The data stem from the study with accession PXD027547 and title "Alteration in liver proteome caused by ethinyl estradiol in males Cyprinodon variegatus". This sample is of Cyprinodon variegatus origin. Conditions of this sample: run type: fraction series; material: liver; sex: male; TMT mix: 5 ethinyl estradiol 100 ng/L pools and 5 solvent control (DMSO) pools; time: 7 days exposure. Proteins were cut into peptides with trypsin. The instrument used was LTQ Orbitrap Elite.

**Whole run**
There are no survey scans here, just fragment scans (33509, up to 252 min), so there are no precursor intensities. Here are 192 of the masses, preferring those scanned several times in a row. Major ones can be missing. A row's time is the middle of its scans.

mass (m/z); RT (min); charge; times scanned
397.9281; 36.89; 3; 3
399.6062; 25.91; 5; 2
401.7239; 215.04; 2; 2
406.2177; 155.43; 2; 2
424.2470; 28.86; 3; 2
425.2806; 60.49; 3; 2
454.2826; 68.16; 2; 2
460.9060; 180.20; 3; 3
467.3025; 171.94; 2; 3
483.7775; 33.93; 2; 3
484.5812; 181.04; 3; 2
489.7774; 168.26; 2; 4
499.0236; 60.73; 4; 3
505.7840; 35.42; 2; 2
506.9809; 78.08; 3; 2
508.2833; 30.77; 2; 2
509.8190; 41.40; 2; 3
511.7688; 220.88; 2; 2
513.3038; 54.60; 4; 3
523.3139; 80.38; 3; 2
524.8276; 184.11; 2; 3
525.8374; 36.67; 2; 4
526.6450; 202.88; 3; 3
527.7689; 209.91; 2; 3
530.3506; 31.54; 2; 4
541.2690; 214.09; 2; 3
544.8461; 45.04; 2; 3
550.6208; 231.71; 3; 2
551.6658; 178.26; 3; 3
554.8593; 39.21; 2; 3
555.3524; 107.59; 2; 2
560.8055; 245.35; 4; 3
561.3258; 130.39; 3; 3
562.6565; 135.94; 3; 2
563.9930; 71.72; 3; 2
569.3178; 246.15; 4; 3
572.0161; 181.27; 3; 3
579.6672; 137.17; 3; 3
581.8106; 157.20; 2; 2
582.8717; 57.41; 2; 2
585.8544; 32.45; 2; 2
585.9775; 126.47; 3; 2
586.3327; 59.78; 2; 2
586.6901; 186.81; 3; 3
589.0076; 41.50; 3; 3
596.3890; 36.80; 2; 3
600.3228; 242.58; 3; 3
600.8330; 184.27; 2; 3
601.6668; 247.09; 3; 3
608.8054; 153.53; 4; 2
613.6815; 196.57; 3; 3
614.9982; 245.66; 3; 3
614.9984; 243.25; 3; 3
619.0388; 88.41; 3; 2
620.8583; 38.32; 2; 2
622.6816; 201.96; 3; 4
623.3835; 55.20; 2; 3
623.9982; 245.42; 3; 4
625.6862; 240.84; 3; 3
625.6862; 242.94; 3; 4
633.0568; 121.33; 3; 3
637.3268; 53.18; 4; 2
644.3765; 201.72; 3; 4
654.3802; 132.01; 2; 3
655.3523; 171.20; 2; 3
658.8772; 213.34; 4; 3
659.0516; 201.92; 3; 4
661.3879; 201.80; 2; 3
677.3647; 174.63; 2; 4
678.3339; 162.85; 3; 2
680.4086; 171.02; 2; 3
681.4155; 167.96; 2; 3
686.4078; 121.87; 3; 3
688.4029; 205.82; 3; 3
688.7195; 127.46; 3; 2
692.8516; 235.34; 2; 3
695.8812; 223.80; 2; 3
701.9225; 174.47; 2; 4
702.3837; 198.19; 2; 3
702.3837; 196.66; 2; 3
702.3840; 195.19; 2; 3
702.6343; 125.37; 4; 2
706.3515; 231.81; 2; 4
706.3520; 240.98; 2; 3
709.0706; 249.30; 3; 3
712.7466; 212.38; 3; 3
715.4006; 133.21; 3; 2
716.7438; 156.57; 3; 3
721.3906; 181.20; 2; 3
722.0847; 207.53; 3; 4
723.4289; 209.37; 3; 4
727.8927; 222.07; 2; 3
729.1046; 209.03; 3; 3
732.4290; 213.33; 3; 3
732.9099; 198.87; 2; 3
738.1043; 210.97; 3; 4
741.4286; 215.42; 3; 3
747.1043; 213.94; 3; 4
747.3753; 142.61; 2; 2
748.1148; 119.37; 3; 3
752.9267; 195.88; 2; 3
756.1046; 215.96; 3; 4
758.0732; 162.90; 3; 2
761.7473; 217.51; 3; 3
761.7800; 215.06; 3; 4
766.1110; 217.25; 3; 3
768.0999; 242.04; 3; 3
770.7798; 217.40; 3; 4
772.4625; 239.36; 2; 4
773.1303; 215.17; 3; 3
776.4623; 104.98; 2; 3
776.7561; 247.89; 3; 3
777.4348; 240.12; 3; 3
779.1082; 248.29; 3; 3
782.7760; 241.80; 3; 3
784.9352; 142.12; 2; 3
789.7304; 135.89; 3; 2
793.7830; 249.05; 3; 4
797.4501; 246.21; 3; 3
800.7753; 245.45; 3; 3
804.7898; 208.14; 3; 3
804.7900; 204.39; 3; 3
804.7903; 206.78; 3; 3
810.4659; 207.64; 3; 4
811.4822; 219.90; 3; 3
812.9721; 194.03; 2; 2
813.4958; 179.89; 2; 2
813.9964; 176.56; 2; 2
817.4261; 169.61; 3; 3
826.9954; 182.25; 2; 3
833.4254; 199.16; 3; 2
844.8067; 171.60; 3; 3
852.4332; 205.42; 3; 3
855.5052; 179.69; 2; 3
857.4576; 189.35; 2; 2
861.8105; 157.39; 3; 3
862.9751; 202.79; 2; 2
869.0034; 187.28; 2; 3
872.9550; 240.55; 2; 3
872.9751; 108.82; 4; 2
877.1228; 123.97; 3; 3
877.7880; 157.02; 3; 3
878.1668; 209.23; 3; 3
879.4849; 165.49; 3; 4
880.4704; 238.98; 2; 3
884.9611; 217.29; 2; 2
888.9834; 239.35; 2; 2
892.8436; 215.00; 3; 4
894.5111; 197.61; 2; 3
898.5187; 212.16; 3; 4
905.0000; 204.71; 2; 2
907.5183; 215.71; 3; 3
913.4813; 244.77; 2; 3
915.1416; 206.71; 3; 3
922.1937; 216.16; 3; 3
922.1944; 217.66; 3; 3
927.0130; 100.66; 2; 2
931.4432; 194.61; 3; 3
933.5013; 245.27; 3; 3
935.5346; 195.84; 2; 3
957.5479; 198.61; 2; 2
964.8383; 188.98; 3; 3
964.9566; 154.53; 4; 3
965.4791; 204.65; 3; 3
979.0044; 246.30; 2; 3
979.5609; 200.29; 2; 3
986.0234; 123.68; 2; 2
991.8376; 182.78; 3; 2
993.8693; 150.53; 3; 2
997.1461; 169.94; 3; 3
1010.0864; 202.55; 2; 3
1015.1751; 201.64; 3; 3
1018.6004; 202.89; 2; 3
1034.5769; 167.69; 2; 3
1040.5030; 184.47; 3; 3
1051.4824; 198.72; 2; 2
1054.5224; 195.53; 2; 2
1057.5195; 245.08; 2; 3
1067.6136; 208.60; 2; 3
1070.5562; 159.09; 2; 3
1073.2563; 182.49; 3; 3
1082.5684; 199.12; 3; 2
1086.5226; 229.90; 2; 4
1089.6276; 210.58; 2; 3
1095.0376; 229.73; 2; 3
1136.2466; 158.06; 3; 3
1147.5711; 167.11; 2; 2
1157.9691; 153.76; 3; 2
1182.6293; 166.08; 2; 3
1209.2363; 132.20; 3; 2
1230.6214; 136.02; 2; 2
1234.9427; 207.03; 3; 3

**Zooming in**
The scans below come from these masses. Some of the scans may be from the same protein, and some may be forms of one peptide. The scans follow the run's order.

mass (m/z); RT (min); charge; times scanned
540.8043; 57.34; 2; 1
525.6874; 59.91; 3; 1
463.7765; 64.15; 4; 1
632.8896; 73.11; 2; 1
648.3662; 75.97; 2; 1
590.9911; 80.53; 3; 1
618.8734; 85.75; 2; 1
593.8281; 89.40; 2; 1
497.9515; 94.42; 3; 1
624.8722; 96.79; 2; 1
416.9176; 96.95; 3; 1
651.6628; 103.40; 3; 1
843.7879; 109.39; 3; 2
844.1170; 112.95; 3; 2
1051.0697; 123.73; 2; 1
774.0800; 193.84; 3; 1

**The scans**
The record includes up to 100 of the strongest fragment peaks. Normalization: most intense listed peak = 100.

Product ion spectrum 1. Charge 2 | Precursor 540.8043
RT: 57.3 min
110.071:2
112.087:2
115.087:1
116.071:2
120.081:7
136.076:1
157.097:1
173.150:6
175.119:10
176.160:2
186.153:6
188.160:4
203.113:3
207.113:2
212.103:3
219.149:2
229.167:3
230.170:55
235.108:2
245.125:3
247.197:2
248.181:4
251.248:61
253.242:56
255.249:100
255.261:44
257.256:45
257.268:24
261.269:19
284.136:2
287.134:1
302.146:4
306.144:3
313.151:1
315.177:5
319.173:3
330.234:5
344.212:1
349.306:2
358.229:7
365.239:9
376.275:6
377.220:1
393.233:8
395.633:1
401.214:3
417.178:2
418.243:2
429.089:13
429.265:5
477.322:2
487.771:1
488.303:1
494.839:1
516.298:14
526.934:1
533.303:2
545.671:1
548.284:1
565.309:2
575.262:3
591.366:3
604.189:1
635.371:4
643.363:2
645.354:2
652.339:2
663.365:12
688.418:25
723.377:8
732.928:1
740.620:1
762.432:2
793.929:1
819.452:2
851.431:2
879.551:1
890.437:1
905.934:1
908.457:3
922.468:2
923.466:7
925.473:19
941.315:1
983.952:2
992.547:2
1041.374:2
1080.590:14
Annotation: 175.119 [y1 +R] | 319.173 [y3 +GS] | 418.243 [y4 +V] | 565.309 [y5 +F] | 652.339 [y6 +S] | 723.377 [y7 +A] | 358.229 [b1 +[+229.1629]-Q] | 429.265 [b2 +A] | 516.298 [b3 +S] | 663.365 [b4 +F] | 762.432 [b5 +V] | 819.452 [b6 +G] | 245.125 [y2-NH3] | 302.146 [y3-NH3] | 401.214 [y4-NH3] | 548.284 [y5-NH3] | 645.354 [b4-H2O] | 330.234 [a1] | 488.303 [a3] | 635.371 [a4] | 112.087 [R-NH3 immonium] | 120.081 [F immonium] | 230.170 [intact tag]
Putative IDs: {"[+229.1629]-QASFVGSR": 0.90}
Protein: Ufm1-specific protease 2 (A0A3Q2CUA6)

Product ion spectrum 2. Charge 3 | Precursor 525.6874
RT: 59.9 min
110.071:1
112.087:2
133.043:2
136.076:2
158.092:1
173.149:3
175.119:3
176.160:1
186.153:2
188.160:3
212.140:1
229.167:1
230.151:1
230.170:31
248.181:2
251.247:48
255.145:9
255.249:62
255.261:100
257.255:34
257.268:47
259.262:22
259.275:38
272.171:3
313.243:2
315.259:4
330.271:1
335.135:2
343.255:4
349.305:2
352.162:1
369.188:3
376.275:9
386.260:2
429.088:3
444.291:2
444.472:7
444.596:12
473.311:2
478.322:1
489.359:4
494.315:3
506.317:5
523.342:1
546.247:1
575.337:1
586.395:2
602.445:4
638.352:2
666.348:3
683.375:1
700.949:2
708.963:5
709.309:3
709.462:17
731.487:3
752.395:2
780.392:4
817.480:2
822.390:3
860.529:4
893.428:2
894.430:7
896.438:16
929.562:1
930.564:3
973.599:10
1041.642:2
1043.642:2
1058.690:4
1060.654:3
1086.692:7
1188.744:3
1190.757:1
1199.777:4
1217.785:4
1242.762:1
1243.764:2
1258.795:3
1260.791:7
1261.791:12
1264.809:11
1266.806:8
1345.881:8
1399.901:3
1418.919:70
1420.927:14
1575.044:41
Annotation: 376.275 [y1 +K[+229.1629]] | 489.359 [y2 +I] | 602.445 [y3 +I] | 731.487 [y4 +E] | 860.529 [y5 +E] | 1217.785 [y6 +K[+229.1629]] | 973.599 [b4] | 1086.692 [b5 +I] | 1199.777 [b6 +I] | 330.271 [a1] | 1058.690 [a5] | 1575.044 [precursor] | 230.170 [intact tag]
Putative IDs: {"K[+229.1629]K[+229.1629]EEIIK[+229.1629]": 0.55, "K[+229.1629]K[+229.1629]EELLK[+229.1629]": 0.25, "[+229.1629]-KK[+229.1629]EELLK[+229.1629]": 0.10}
Protein: Ribosomal protein L19 (A0A3Q2CX75)

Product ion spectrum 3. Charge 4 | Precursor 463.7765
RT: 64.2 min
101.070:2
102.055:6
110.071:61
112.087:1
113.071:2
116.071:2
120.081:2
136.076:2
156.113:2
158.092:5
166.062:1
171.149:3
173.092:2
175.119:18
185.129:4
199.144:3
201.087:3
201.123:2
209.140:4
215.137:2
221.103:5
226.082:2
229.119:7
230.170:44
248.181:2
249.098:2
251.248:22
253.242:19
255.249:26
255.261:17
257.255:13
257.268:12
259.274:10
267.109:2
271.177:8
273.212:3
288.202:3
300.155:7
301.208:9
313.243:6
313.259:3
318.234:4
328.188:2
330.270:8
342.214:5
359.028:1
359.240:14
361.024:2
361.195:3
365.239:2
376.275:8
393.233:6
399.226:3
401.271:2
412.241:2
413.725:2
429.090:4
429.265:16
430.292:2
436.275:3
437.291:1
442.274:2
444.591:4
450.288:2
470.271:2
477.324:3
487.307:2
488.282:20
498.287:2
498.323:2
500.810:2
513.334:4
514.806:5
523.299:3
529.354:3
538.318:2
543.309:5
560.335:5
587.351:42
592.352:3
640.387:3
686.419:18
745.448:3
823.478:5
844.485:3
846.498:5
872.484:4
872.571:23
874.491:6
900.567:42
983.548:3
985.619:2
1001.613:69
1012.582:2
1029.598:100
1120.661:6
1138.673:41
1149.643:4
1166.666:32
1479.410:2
Annotation: 175.119 [y1 +R] | 288.202 [y2 +L] | 359.240 [y3 +A] | 488.282 [y4 +E] | 587.351 [y5 +V] | 686.419 [y6 +V] | 823.478 [y7 +H] | 412.241 [y7^2] | 301.208 [b1 +[+229.1629]-A] | 429.265 [b2 +Q] | 543.309 [b3 +N] | 900.567 [b4 +K[+229.1629]] | 1166.666 [b6 +EH] | 158.092 [y1-NH3] | 271.177 [y2-NH3] | 342.214 [y3-NH3] | 470.271 [y4-H2O] | 442.274 [b4-NH3^2] | 1012.582 [b5-NH3] | 1149.643 [b6-NH3] | 273.212 [a1] | 401.271 [a2] | 872.571 [a4] | 1138.673 [a6] | 171.149 [internal-VV-CO] | 173.092 [internal-EA-CO] | 185.129 [internal-AL] | 199.144 [internal-VV] | 201.087 [internal-EA] | 201.123 [internal-VE-CO] | 229.119 [internal-VE] | 249.098 [internal-EH-H2O] | 267.109 [internal-EH] | 300.155 [internal-VEA] | 328.188 [internal-VVE] | 399.226 [internal-VVEA] | 487.307 [internal-K[+229.1629]E] | 101.070 [Q immonium] | 102.055 [E immonium] | 110.071 [H immonium] | 112.087 [R-NH3 immonium] | 230.170 [intact tag]
Putative IDs: {"[+229.1629]-AQNK[+229.1629]EHVVEALR": 0.99}
Protein: Ribosomal protein L10 (A0A3Q2E1S8)

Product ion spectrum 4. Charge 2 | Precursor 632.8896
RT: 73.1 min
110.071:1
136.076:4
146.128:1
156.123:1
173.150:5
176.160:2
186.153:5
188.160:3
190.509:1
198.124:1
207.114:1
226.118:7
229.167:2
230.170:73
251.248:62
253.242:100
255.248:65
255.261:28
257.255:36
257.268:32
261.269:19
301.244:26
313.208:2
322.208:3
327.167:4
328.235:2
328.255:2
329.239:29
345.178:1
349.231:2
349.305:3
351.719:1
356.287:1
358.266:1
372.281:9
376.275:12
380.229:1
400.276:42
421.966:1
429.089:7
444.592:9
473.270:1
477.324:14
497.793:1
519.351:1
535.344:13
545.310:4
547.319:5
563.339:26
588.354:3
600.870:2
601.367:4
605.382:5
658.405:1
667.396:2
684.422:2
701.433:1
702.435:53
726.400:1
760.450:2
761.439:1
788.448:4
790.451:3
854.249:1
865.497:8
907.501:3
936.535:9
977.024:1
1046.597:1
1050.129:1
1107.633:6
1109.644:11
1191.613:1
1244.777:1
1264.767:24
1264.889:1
Annotation: 376.275 [y1 +K[+229.1629]] | 477.324 [y2 +T] | 605.382 [y3 +Q] | 702.435 [y4 +P] | 351.719 [y4^2] | 865.497 [y5 +Y] | 936.535 [y6 +A] | 329.239 [b1 +[+229.1629]-V] | 400.276 [b2 +A] | 563.339 [b3 +Y] | 788.448 [b5 +PQ] | 358.266 [y1-H2O] | 588.354 [y3-NH3] | 684.422 [y4-H2O] | 301.244 [a1] | 372.281 [a2] | 535.344 [a3] | 760.450 [a5] | 1264.767 [precursor] | 327.167 [internal-PQT] | 136.076 [Y immonium] | 230.170 [intact tag]
Putative IDs: {"[+229.1629]-VAYPQTK[+229.1629]": 0.99}
Protein: Hemoglobin subunit alpha-B-like (A0A3Q2FW46) (or a close relative)

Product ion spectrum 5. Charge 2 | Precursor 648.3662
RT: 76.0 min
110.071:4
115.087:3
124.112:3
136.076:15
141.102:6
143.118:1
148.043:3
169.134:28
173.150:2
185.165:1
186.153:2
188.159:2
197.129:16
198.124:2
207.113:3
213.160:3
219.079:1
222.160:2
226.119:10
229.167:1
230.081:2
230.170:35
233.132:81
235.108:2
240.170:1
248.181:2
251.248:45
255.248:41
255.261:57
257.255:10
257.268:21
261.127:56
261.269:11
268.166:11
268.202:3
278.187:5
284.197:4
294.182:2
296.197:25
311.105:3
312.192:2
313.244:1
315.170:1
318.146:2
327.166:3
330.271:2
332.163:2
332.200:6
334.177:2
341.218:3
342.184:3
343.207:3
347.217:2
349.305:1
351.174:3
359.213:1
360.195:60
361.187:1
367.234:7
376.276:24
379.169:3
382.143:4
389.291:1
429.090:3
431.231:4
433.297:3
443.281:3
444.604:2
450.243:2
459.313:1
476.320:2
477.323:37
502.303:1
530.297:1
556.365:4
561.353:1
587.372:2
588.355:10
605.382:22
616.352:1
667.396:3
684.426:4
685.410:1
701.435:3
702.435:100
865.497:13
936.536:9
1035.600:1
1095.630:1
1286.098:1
Against scan 4, this peptide measures about 30.95 Da heavier. Shared peaks include scan 4's y1, y2, y3, y4, y5 and y6. Shifted by that mass: that scan's b1 to 360.195 (b3 here), b2 to 431.231 (b4 here).
Annotation: 376.276 [y1 +K[+229.1629]] | 477.323 [y2 +T] | 605.382 [y3 +Q] | 702.435 [y4 +P] | 865.497 [y5 +Y] | 936.536 [y6 +A] | 1035.600 [y7 +V] | 261.127 [b2 +M[+15.9949]L] | 360.195 [b3 +V] | 431.231 [b4 +A] | 459.313 [y2-H2O] | 587.372 [y3-H2O] | 588.355 [y3-NH3] | 684.426 [y4-H2O] | 685.410 [y4-NH3] | 343.207 [y4-NH3^2] | 197.129 [b2-CH4SO] | 296.197 [b3-CH4SO] | 342.184 [b3-H2O] | 367.234 [b4-CH4SO] | 530.297 [b5-CH4SO] | 233.132 [a2] | 332.200 [a3] | 185.165 [internal-LV-CO] | 198.124 [internal-PQ-CO] | 207.113 [internal-AY-CO] | 213.160 [internal-LV] | 226.119 [internal-PQ] | 235.108 [internal-AY] | 284.197 [internal-LVA] | 327.166 [internal-PQT] | 332.163 [internal-AYP] | 334.177 [internal-VAY] | 136.076 [Y immonium] | 230.170 [intact tag]
Putative IDs: {"M[+15.9949]LVAYPQTK[+229.1629]": 0.99}
Protein: Hemoglobin subunit alpha-B-like (A0A3Q2FW46) (or a close relative)

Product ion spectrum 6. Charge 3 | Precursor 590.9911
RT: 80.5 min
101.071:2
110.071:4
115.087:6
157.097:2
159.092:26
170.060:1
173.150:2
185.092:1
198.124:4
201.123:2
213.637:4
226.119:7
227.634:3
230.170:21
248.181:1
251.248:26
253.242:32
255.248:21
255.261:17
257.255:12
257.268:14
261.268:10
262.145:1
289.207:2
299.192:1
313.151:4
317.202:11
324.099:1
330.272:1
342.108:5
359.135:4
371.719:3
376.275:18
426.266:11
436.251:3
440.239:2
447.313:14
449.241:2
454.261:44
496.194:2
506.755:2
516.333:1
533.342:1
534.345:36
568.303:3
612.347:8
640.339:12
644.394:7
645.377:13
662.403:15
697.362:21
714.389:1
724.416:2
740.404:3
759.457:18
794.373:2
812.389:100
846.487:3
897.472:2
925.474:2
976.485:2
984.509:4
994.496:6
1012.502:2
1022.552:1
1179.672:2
Annotation: 376.275 [y1 +K[+229.1629]] | 447.313 [y2 +A] | 534.345 [y3 +S] | 662.403 [y4 +Q] | 759.457 [y5 +P] | 846.487 [y6 +S] | 317.202 [b1 +[+229.1629]-S] | 454.261 [b2 +H] | 227.634 [b2^2] | 640.339 [b3 +W] | 697.362 [b4 +G] | 812.389 [b5 +D] | 925.474 [b6 +L] | 1012.502 [b7 +S] | 506.755 [b7^2] | 516.333 [y3-H2O] | 644.394 [y4-H2O] | 645.377 [y4-NH3] | 371.719 [y5-NH3^2] | 436.251 [b2-H2O] | 794.373 [b5-H2O] | 994.496 [b7-H2O] | 289.207 [a1] | 426.266 [a2] | 612.347 [a3] | 897.472 [a6] | 984.509 [a7] | 157.097 [internal-SP-CO] | 185.092 [internal-SP] | 198.124 [internal-PQ-CO] | 201.123 [internal-LS] | 226.119 [internal-PQ] | 313.151 [internal-SPQ] | 359.135 [internal-WGD] | 496.194 [internal-HWGD] | 101.071 [Q immonium] | 110.071 [H immonium] | 159.092 [W immonium] | 230.170 [intact tag]
Putative IDs: {"[+229.1629]-SHWGDLSPQSAK[+229.1629]": 0.99}
Protein: Hemoglobin subunit alpha-B-like (A0A3Q2FW46) (or a close relative)

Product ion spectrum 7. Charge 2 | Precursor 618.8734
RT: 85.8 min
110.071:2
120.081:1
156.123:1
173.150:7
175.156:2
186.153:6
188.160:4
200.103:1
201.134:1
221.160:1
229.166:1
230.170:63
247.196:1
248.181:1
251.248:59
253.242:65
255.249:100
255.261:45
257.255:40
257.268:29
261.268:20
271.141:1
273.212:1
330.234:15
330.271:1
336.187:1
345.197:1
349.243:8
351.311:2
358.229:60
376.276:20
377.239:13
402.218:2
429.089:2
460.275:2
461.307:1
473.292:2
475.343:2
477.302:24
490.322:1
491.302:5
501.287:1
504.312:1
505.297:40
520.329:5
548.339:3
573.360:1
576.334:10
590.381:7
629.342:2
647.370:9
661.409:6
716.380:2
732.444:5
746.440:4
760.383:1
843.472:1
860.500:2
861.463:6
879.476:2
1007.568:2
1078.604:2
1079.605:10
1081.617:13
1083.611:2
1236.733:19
Annotation: 376.276 [y1 +K[+229.1629]] | 491.302 [y2 +D] | 661.409 [y4 +AV] | 732.444 [y5 +A] | 860.500 [y6 +Q] | 377.239 [b1 +[+229.1629]-F] | 505.297 [b2 +Q] | 576.334 [b3 +A] | 647.370 [b4 +A] | 746.440 [b5 +V] | 861.463 [b6 +D] | 473.292 [y2-H2O] | 349.243 [a1] | 477.302 [a2] | 548.339 [a3] | 1236.733 [precursor] | 271.141 [internal-QAA] | 120.081 [F immonium] | 230.170 [intact tag]
Putative IDs: {"[+229.1629]-FQAAVDK[+229.1629]": 0.99}
Protein: Threonine synthase-like 2 (A0A3Q2DXQ9)

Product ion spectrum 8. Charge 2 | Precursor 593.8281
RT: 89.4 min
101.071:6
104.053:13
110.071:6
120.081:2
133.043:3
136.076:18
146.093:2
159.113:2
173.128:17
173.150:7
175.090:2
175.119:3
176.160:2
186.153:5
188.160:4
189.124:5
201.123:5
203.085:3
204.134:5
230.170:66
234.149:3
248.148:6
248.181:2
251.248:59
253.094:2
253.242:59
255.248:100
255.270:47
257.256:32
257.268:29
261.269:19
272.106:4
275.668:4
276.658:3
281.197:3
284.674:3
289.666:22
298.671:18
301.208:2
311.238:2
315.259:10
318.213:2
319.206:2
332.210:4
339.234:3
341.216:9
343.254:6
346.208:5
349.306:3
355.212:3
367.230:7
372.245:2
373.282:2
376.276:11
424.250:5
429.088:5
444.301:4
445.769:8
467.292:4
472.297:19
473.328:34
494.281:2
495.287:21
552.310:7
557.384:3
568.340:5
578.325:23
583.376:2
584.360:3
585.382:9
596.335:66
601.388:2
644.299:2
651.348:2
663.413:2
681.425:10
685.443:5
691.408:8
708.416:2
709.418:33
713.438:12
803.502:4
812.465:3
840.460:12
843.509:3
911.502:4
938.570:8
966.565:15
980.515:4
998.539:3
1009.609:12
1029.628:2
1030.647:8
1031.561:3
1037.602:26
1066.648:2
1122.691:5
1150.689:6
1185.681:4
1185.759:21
Annotation: 189.124 [y2 +LG] | 367.230 [b1 +[+229.1629]-H] | 424.250 [b2 +G] | 495.287 [b3 +A] | 596.335 [b4 +T] | 709.418 [b5 +I] | 355.212 [b5^2] | 840.460 [b6 +M] | 911.502 [b7 +A] | 578.325 [b4-H2O] | 691.408 [b5-H2O] | 346.208 [b5-H2O^2] | 980.515 [b8-H2O] | 339.234 [a1] | 467.292 [a3] | 568.340 [a4] | 681.425 [a5] | 812.465 [a6] | 104.053 [M immonium] | 110.071 [H immonium] | 230.170 [intact tag]
Putative IDs: {"[+229.1629]-HGATIMASLG": 0.99}
Protein: Hemoglobin subunit alpha-B-like (A0A3Q2FW46) (or a close relative)

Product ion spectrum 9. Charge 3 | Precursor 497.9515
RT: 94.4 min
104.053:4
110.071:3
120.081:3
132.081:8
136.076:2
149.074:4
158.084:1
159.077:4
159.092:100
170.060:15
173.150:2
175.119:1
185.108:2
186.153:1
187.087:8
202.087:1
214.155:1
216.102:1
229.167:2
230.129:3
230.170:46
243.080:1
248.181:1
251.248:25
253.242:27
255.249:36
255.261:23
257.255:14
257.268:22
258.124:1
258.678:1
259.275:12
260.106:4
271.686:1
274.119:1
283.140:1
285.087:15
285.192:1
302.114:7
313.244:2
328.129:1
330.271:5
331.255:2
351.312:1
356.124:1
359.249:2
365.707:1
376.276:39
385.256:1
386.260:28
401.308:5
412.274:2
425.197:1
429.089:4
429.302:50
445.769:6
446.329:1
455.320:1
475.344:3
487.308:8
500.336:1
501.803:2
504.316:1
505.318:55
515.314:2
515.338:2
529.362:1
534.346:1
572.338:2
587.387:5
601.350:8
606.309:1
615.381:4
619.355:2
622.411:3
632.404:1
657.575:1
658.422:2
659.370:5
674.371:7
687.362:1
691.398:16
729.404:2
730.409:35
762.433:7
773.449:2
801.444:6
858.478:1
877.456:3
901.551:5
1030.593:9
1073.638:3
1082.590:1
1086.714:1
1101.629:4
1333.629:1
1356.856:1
Annotation: 376.276 [y1 +K[+229.1629]] | 505.318 [y2 +E] | 691.398 [y3 +W] | 762.433 [y4 +A] | 877.456 [y5 +D] | 429.302 [b2 +AK[+229.1629]] | 615.381 [b3 +W] | 730.409 [b4 +D] | 365.707 [b4^2] | 801.444 [b5 +A] | 359.249 [y1-NH3] | 487.308 [y2-H2O] | 674.371 [y3-NH3] | 412.274 [b2-NH3] | 401.308 [a2] | 587.387 [a3] | 773.449 [a5] | 230.129 [internal-AW-CO] | 258.124 [internal-AW] | 274.119 [internal-WD-CO] | 302.114 [internal-WD] | 659.370 [internal-K[+229.1629]WD] | 159.092 [W immonium] | 230.170 [intact tag]
Putative IDs: {"AK[+229.1629]WDAWEK[+229.1629]": 0.99}
Protein: Diazepam binding inhibitor (GABA receptor modulator, acyl-CoA binding protein) (A0A3Q2D8E6)

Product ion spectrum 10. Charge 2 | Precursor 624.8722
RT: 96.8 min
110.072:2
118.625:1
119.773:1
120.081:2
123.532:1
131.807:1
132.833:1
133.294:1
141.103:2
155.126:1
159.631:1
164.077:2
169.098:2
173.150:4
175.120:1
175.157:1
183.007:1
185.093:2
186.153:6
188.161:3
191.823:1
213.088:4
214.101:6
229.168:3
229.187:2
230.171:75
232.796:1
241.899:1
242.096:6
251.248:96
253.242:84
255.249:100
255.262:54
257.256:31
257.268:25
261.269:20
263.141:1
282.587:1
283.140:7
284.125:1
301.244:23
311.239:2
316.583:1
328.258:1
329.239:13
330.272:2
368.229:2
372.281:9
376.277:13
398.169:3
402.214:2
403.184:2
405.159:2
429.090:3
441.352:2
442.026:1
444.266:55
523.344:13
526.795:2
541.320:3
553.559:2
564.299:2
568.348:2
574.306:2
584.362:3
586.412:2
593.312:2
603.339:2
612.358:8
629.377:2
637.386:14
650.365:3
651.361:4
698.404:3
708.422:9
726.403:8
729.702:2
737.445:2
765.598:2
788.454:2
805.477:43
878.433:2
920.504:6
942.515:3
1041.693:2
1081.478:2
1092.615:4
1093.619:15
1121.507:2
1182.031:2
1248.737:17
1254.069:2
Annotation: 376.277 [y1 +K[+229.1629]] | 523.344 [y2 +F] | 637.386 [y3 +N] | 708.422 [y4 +A] | 805.477 [y5 +P] | 920.504 [y6 +D] | 329.239 [b1 +[+229.1629]-V] | 444.266 [b2 +D] | 541.320 [b3 +P] | 612.358 [b4 +A] | 726.403 [b5 +N] | 788.454 [y5-NH3] | 301.244 [a1] | 584.362 [a4] | 698.404 [a5] | 1248.737 [precursor] | 283.140 [internal-PAN] | 284.125 [internal-DPA] | 398.169 [internal-DPAN] | 120.081 [F immonium] | 230.171 [intact tag]
Putative IDs: {"[+229.1629]-VDPANFK[+229.1629]": 0.99}
Protein: Hemoglobin subunit alpha-B-like (A0A3Q2FW46) (or a close relative)

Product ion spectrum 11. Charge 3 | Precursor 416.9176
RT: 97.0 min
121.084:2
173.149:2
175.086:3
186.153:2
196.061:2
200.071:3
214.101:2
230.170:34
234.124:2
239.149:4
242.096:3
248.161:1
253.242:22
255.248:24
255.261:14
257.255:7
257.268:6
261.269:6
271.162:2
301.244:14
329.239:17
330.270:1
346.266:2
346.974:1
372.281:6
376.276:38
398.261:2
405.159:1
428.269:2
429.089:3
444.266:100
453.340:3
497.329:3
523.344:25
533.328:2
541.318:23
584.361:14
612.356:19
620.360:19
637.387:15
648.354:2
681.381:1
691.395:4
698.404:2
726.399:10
The same neutral mass as scan 10, in a different charge state and at about the same time. Shared peaks include that scan's b1, b2, b3, b4, b5, y1, y2 and y3.
Annotation: 376.276 [y1 +K[+229.1629]] | 523.344 [y2 +F] | 637.387 [y3 +N] | 329.239 [b1 +[+229.1629]-V] | 444.266 [b2 +D] | 541.318 [b3 +P] | 612.356 [b4 +A] | 726.399 [b5 +N] | 620.360 [y3-NH3] | 691.395 [y4-NH3] | 301.244 [a1] | 584.361 [a4] | 698.404 [a5] | 230.170 [intact tag]
Putative IDs: {"[+229.1629]-VDPANFK[+229.1629]": 0.99}
Protein: Hemoglobin subunit alpha-B-like (A0A3Q2FW46) (or a close relative)

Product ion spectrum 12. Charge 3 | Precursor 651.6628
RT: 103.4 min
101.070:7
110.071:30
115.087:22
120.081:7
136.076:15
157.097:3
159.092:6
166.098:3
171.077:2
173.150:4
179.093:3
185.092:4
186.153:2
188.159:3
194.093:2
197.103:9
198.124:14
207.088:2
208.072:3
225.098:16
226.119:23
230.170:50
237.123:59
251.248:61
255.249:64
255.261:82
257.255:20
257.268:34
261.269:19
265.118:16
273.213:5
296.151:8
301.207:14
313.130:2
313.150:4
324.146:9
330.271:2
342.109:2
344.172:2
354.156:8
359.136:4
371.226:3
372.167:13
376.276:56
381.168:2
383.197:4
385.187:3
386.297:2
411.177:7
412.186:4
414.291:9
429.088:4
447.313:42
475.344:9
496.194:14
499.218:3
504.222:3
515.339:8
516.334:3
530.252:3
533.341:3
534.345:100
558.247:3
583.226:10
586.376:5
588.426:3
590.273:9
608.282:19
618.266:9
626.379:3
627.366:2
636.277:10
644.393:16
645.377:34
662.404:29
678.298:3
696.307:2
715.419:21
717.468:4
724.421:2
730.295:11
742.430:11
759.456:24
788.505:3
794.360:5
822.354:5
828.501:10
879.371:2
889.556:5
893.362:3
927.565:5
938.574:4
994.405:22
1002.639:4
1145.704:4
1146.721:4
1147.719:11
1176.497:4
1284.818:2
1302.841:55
Against scan 6, this peptide measures about 182.02 Da heavier. Recurring here: scan 6's y1, y2, y3, y4 and y5. Shifted by that mass: that scan's b1 to 499.218 (b4 here), b2 to 636.277 (b5 here), b3 to 822.354 (b6 here), b4 to 879.371 (b7 here), b5 to 994.405 (b8 here).
Annotation: 376.276 [y1 +K[+229.1629]] | 447.313 [y2 +A] | 534.345 [y3 +S] | 662.404 [y4 +Q] | 759.456 [y5 +P] | 265.118 [b2 +TY] | 412.186 [b3 +F] | 499.218 [b4 +S] | 636.277 [b5 +H] | 822.354 [b6 +W] | 879.371 [b7 +G] | 994.405 [b8 +D] | 516.334 [y3-H2O] | 644.393 [y4-H2O] | 645.377 [y4-NH3] | 742.430 [y5-NH3] | 371.226 [y5-H2O^2] | 618.266 [b5-H2O] | 237.123 [a2] | 608.282 [a5] | 794.360 [a6] | 313.150 [internal-SPQ] | 354.156 [internal-FSH-H2O] | 359.136 [internal-WGD] | 372.167 [internal-FSH] | 381.168 [internal-HWG] | 411.177 [internal-SHW] | 496.194 [internal-HWGD] | 558.247 [internal-FSHW] | 101.070 [Q immonium] | 110.071 [H immonium] | 120.081 [F immonium] | 136.076 [Y immonium] | 159.092 [W immonium] | 230.170 [intact tag]
Putative IDs: {"TYFSHWGDLSPQSAK[+229.1629]": 0.99}
Protein: Hemoglobin subunit alpha-B-like (A0A3Q2FW46) (or a close relative)

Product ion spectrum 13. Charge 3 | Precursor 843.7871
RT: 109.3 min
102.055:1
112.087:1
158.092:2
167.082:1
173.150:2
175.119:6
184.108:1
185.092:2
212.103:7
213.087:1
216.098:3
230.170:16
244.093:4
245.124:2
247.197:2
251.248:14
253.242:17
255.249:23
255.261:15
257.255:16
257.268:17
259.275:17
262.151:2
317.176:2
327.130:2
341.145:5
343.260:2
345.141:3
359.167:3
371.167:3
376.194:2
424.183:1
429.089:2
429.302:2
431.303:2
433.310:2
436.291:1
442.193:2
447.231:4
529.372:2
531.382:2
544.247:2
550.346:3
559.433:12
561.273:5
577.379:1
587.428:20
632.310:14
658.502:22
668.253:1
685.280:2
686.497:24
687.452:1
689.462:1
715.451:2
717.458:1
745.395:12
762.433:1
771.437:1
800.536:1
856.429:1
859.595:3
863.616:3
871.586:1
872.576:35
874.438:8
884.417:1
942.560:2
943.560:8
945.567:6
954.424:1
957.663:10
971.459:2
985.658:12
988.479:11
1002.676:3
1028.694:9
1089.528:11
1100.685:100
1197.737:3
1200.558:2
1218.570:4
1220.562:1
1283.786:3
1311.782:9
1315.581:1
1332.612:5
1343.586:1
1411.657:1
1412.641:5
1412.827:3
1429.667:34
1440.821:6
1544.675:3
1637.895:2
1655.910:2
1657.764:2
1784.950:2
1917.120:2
Annotation: 175.119 [y1 +R] | 262.151 [y2 +S] | 376.194 [y3 +N] | 447.231 [y4 +A] | 561.273 [y5 +N] | 632.310 [y6 +A] | 745.395 [y7 +I] | 874.438 [y8 +E] | 988.479 [y9 +N] | 1089.528 [y10 +T] | 1218.570 [y11 +E] | 1332.612 [y12 +N] | 1429.667 [y13 +P] | 1657.764 [y15 +LD] | 587.428 [b1 +[+229.1629]-K[+229.1629]] | 686.497 [b2 +V] | 872.576 [b3 +W] | 985.658 [b4 +L] | 1100.685 [b5 +D] | 1197.737 [b6 +P] | 1311.782 [b7 +N] | 1440.821 [b8 +E] | 771.437 [b9^2 +T] | 1655.910 [b10 +N] | 1784.950 [b11 +E] | 158.092 [y1-NH3] | 245.124 [y2-NH3] | 359.167 [y3-NH3] | 544.247 [y5-NH3] | 856.429 [y8-H2O] | 971.459 [y9-NH3] | 1200.558 [y11-H2O] | 1315.581 [y12-NH3] | 1411.657 [y13-H2O] | 1412.641 [y13-NH3] | 762.433 [b9-H2O^2] | 1637.895 [b10-H2O] | 559.433 [a1] | 658.502 [a2] | 957.663 [a4] | 1283.786 [a7] | 1412.827 [a8] | 184.108 [internal-PN-CO] | 185.092 [internal-DP-CO] | 212.103 [internal-PN] | 213.087 [internal-DP] | 216.098 [internal-TN] | 244.093 [internal-NE] | 327.130 [internal-DPN] | 341.145 [internal-PNE] | 345.141 [internal-NET] | 371.167 [internal-ANAN] | 442.193 [internal-PNET] | 685.280 [internal-PNETNE] | 102.055 [E immonium] | 112.087 [R-NH3 immonium] | 230.170 [intact tag]
Putative IDs: {"[+229.1629]-K[+229.1629]VWLDPNETNEIANANSR": 0.99}
Protein: Ribosomal protein L19 (A0A3Q2CX75)

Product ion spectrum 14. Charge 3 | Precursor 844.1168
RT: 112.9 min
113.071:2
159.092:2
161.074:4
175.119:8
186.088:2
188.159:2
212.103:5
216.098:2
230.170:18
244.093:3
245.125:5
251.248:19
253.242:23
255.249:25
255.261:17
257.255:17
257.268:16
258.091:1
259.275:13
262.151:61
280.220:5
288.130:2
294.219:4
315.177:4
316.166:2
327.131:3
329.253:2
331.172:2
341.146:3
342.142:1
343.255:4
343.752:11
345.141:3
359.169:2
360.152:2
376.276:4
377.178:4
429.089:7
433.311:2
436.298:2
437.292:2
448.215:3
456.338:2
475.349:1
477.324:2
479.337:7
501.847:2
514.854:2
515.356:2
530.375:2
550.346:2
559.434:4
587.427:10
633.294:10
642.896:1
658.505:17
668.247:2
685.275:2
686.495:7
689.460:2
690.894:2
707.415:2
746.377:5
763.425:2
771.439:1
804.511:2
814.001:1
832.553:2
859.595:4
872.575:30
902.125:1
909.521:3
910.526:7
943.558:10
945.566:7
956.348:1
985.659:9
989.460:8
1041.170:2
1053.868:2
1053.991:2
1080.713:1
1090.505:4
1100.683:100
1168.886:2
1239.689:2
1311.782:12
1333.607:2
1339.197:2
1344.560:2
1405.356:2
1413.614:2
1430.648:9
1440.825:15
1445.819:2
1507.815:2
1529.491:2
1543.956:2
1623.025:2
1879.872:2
Relative to scan 13, the neutral mass is about 0.99 Da heavier. The peaks in common include scan 13's b3, b4, b5, b7, b8, b9^2, y1 and y2. Shifted by that mass: that scan's y3 to 377.178, y4 to 448.215, y6 to 633.294, y7 to 746.377, y9 to 989.460.
Annotation: 175.119 [y1 +R] | 262.151 [y2 +S] | 377.178 [y3 +N[+0.9840]] | 448.215 [y4 +A] | 633.294 [y6 +AN] | 746.377 [y7 +I] | 989.460 [y9 +NE] | 1090.505 [y10 +T] | 1333.607 [y12 +NE] | 1430.648 [y13 +P] | 587.427 [b1 +[+229.1629]-K[+229.1629]] | 294.219 [b1^2] | 686.495 [b2 +V] | 343.752 [b2^2] | 872.575 [b3 +W] | 985.659 [b4 +L] | 1100.683 [b5 +D] | 1311.782 [b7 +PN] | 1440.825 [b8 +E] | 771.439 [b9^2 +T] | 245.125 [y2-NH3] | 359.169 [y3-H2O] | 360.152 [y3-NH3] | 216.098 [y4-NH3^2] | 1413.614 [y13-NH3] | 559.434 [a1] | 658.505 [a2] | 186.088 [internal-AN] | 212.103 [internal-PN] | 244.093 [internal-NE] | 327.131 [internal-DPN] | 341.146 [internal-PNE] | 345.141 [internal-NET] | 685.275 [internal-PNETNE] | 159.092 [W immonium] | 230.170 [intact tag]
Putative IDs: {"[+229.1629]-K[+229.1629]VWLDPNETNEIANAN[+0.9840]SR": 0.99}
Protein: Ribosomal protein L19 (A0A3Q2CX75)

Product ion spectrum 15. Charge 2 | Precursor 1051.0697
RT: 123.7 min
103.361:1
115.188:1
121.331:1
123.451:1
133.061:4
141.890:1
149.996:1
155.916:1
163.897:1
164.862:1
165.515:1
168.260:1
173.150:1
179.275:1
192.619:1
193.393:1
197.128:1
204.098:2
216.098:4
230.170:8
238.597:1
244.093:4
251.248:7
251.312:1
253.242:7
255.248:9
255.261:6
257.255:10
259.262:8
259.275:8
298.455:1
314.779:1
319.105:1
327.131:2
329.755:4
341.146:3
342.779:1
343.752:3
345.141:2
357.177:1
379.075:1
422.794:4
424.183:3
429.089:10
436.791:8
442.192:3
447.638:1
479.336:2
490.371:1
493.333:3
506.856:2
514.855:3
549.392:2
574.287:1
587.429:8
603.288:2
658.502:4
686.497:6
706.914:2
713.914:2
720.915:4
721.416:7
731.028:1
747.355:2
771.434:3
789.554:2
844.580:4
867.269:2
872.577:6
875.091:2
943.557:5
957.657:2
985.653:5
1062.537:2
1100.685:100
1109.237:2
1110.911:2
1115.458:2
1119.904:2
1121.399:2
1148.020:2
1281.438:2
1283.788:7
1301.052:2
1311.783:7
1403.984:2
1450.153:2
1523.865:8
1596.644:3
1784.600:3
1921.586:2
Compared with scan 13, this peptide measures about 428.21 Da lighter. The peaks in common include scan 13's b1, b2, b3, b4, b5, b7 and b9^2. Shifted by that mass: that scan's y5 to 133.061 (y1 here), y6 to 204.098 (y2 here).
Annotation: 133.061 [y1 +N] | 204.098 [y2 +A] | 587.429 [b1 +[+229.1629]-K[+229.1629]] | 686.497 [b2 +V] | 872.577 [b3 +W] | 985.653 [b4 +L] | 1100.685 [b5 +D] | 1311.783 [b7 +PN] | 720.915 [b8^2 +E] | 771.434 [b9^2 +T] | 1523.865 [b9-H2O] | 658.502 [a2] | 844.580 [a3] | 1283.788 [a7] | 216.098 [internal-TN] | 244.093 [internal-NE] | 327.131 [internal-DPN] | 341.146 [internal-PNE] | 345.141 [internal-NET] | 357.177 [internal-NEI] | 442.192 [internal-PNET] | 230.170 [intact tag]
Putative IDs: {"[+229.1629]-K[+229.1629]VWLDPNETNEIAN": 0.99}
Protein: Ribosomal protein L19 (A0A3Q2CX75)

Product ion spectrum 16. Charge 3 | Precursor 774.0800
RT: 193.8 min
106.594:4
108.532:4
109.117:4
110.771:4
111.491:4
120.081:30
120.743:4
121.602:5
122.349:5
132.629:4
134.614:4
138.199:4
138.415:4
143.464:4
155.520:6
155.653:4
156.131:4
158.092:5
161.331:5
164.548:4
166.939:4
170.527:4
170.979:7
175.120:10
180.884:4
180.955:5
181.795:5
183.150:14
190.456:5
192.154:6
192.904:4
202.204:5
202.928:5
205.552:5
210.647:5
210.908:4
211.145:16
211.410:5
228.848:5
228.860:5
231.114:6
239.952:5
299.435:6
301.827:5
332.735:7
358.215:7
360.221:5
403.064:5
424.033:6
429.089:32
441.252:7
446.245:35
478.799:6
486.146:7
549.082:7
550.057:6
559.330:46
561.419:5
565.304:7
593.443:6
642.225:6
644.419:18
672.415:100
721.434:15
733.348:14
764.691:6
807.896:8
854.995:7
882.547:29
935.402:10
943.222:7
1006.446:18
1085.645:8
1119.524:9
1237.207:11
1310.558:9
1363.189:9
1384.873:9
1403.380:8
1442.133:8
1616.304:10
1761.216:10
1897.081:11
Annotation: 175.120 [y1 +R] | 733.348 [y6] | 935.402 [y8 +SD] | 1006.446 [y9 +A] | 1119.524 [y10 +L] | 446.245 [b2 +[+229.1629]-TD] | 559.330 [b3 +I] | 672.415 [b4 +I] | 882.547 [b6 +PL] | 158.092 [y1-NH3] | 644.419 [a4] | 358.215 [internal-PLF] | 120.081 [F immonium]
Putative IDs: {"[+229.1629]-TDIIPLFTALASDEQDSVR": 0.99}
Protein: Protein phosphatase 2, regulatory subunit A, beta a (A0A3Q2EBT7)

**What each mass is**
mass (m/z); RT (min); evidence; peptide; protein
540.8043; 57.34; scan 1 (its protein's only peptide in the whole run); [+229.1629]-QASFVGSR; Ufm1-specific protease 2 (A0A3Q2CUA6) (rests on one peptide)
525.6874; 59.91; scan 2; K[+229.1629]K[+229.1629]EEIIK[+229.1629] (site uncertain); Ribosomal protein L19 (A0A3Q2CX75)
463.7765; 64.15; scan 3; [+229.1629]-AQNK[+229.1629]EHVVEALR; Ribosomal protein L10 (A0A3Q2E1S8)
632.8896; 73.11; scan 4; [+229.1629]-VAYPQTK[+229.1629]; Hemoglobin subunit alpha-B-like (A0A3Q2FW46) (or a close relative)
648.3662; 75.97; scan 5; M[+15.9949]LVAYPQTK[+229.1629]; Hemoglobin subunit alpha-B-like (A0A3Q2FW46) (or a close relative)
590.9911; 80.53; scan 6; [+229.1629]-SHWGDLSPQSAK[+229.1629]; Hemoglobin subunit alpha-B-like (A0A3Q2FW46) (or a close relative)
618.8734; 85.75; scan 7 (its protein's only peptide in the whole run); [+229.1629]-FQAAVDK[+229.1629]; Threonine synthase-like 2 (A0A3Q2DXQ9) (rests on one peptide)
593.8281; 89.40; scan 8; [+229.1629]-HGATIMASLG; Hemoglobin subunit alpha-B-like (A0A3Q2FW46) (or a close relative)
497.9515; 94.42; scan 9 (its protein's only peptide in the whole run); AK[+229.1629]WDAWEK[+229.1629]; Diazepam binding inhibitor (GABA receptor modulator, acyl-CoA binding protein) (A0A3Q2D8E6) (rests on one peptide)
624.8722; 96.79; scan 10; [+229.1629]-VDPANFK[+229.1629]; Hemoglobin subunit alpha-B-like (A0A3Q2FW46) (or a close relative)
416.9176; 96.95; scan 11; [+229.1629]-VDPANFK[+229.1629]; Hemoglobin subunit alpha-B-like (A0A3Q2FW46) (or a close relative)
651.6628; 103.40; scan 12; TYFSHWGDLSPQSAK[+229.1629]; Hemoglobin subunit alpha-B-like (A0A3Q2FW46) (or a close relative)
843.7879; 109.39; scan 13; [+229.1629]-K[+229.1629]VWLDPNETNEIANANSR; Ribosomal protein L19 (A0A3Q2CX75)
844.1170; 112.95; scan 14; [+229.1629]-K[+229.1629]VWLDPNETNEIANAN[+0.9840]SR; Ribosomal protein L19 (A0A3Q2CX75)
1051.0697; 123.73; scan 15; [+229.1629]-K[+229.1629]VWLDPNETNEIAN; Ribosomal protein L19 (A0A3Q2CX75)
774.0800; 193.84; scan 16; [+229.1629]-TDIIPLFTALASDEQDSVR; Protein phosphatase 2, regulatory subunit A, beta a (A0A3Q2EBT7)

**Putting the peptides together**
- Scans 2, 13, 14 and 15: 3 peptides of Ribosomal protein L19 (A0A3Q2CX75). These scans cover residues 21-38 and 180-186 of its 196 residues.
- Scans 4, 5, 6, 8, 10, 11 and 12: 6 peptides of Hemoglobin subunit alpha-B-like (A0A3Q2FW46). These scans cover residues 33-56, 60-69 and 95-101 of its 143 residues.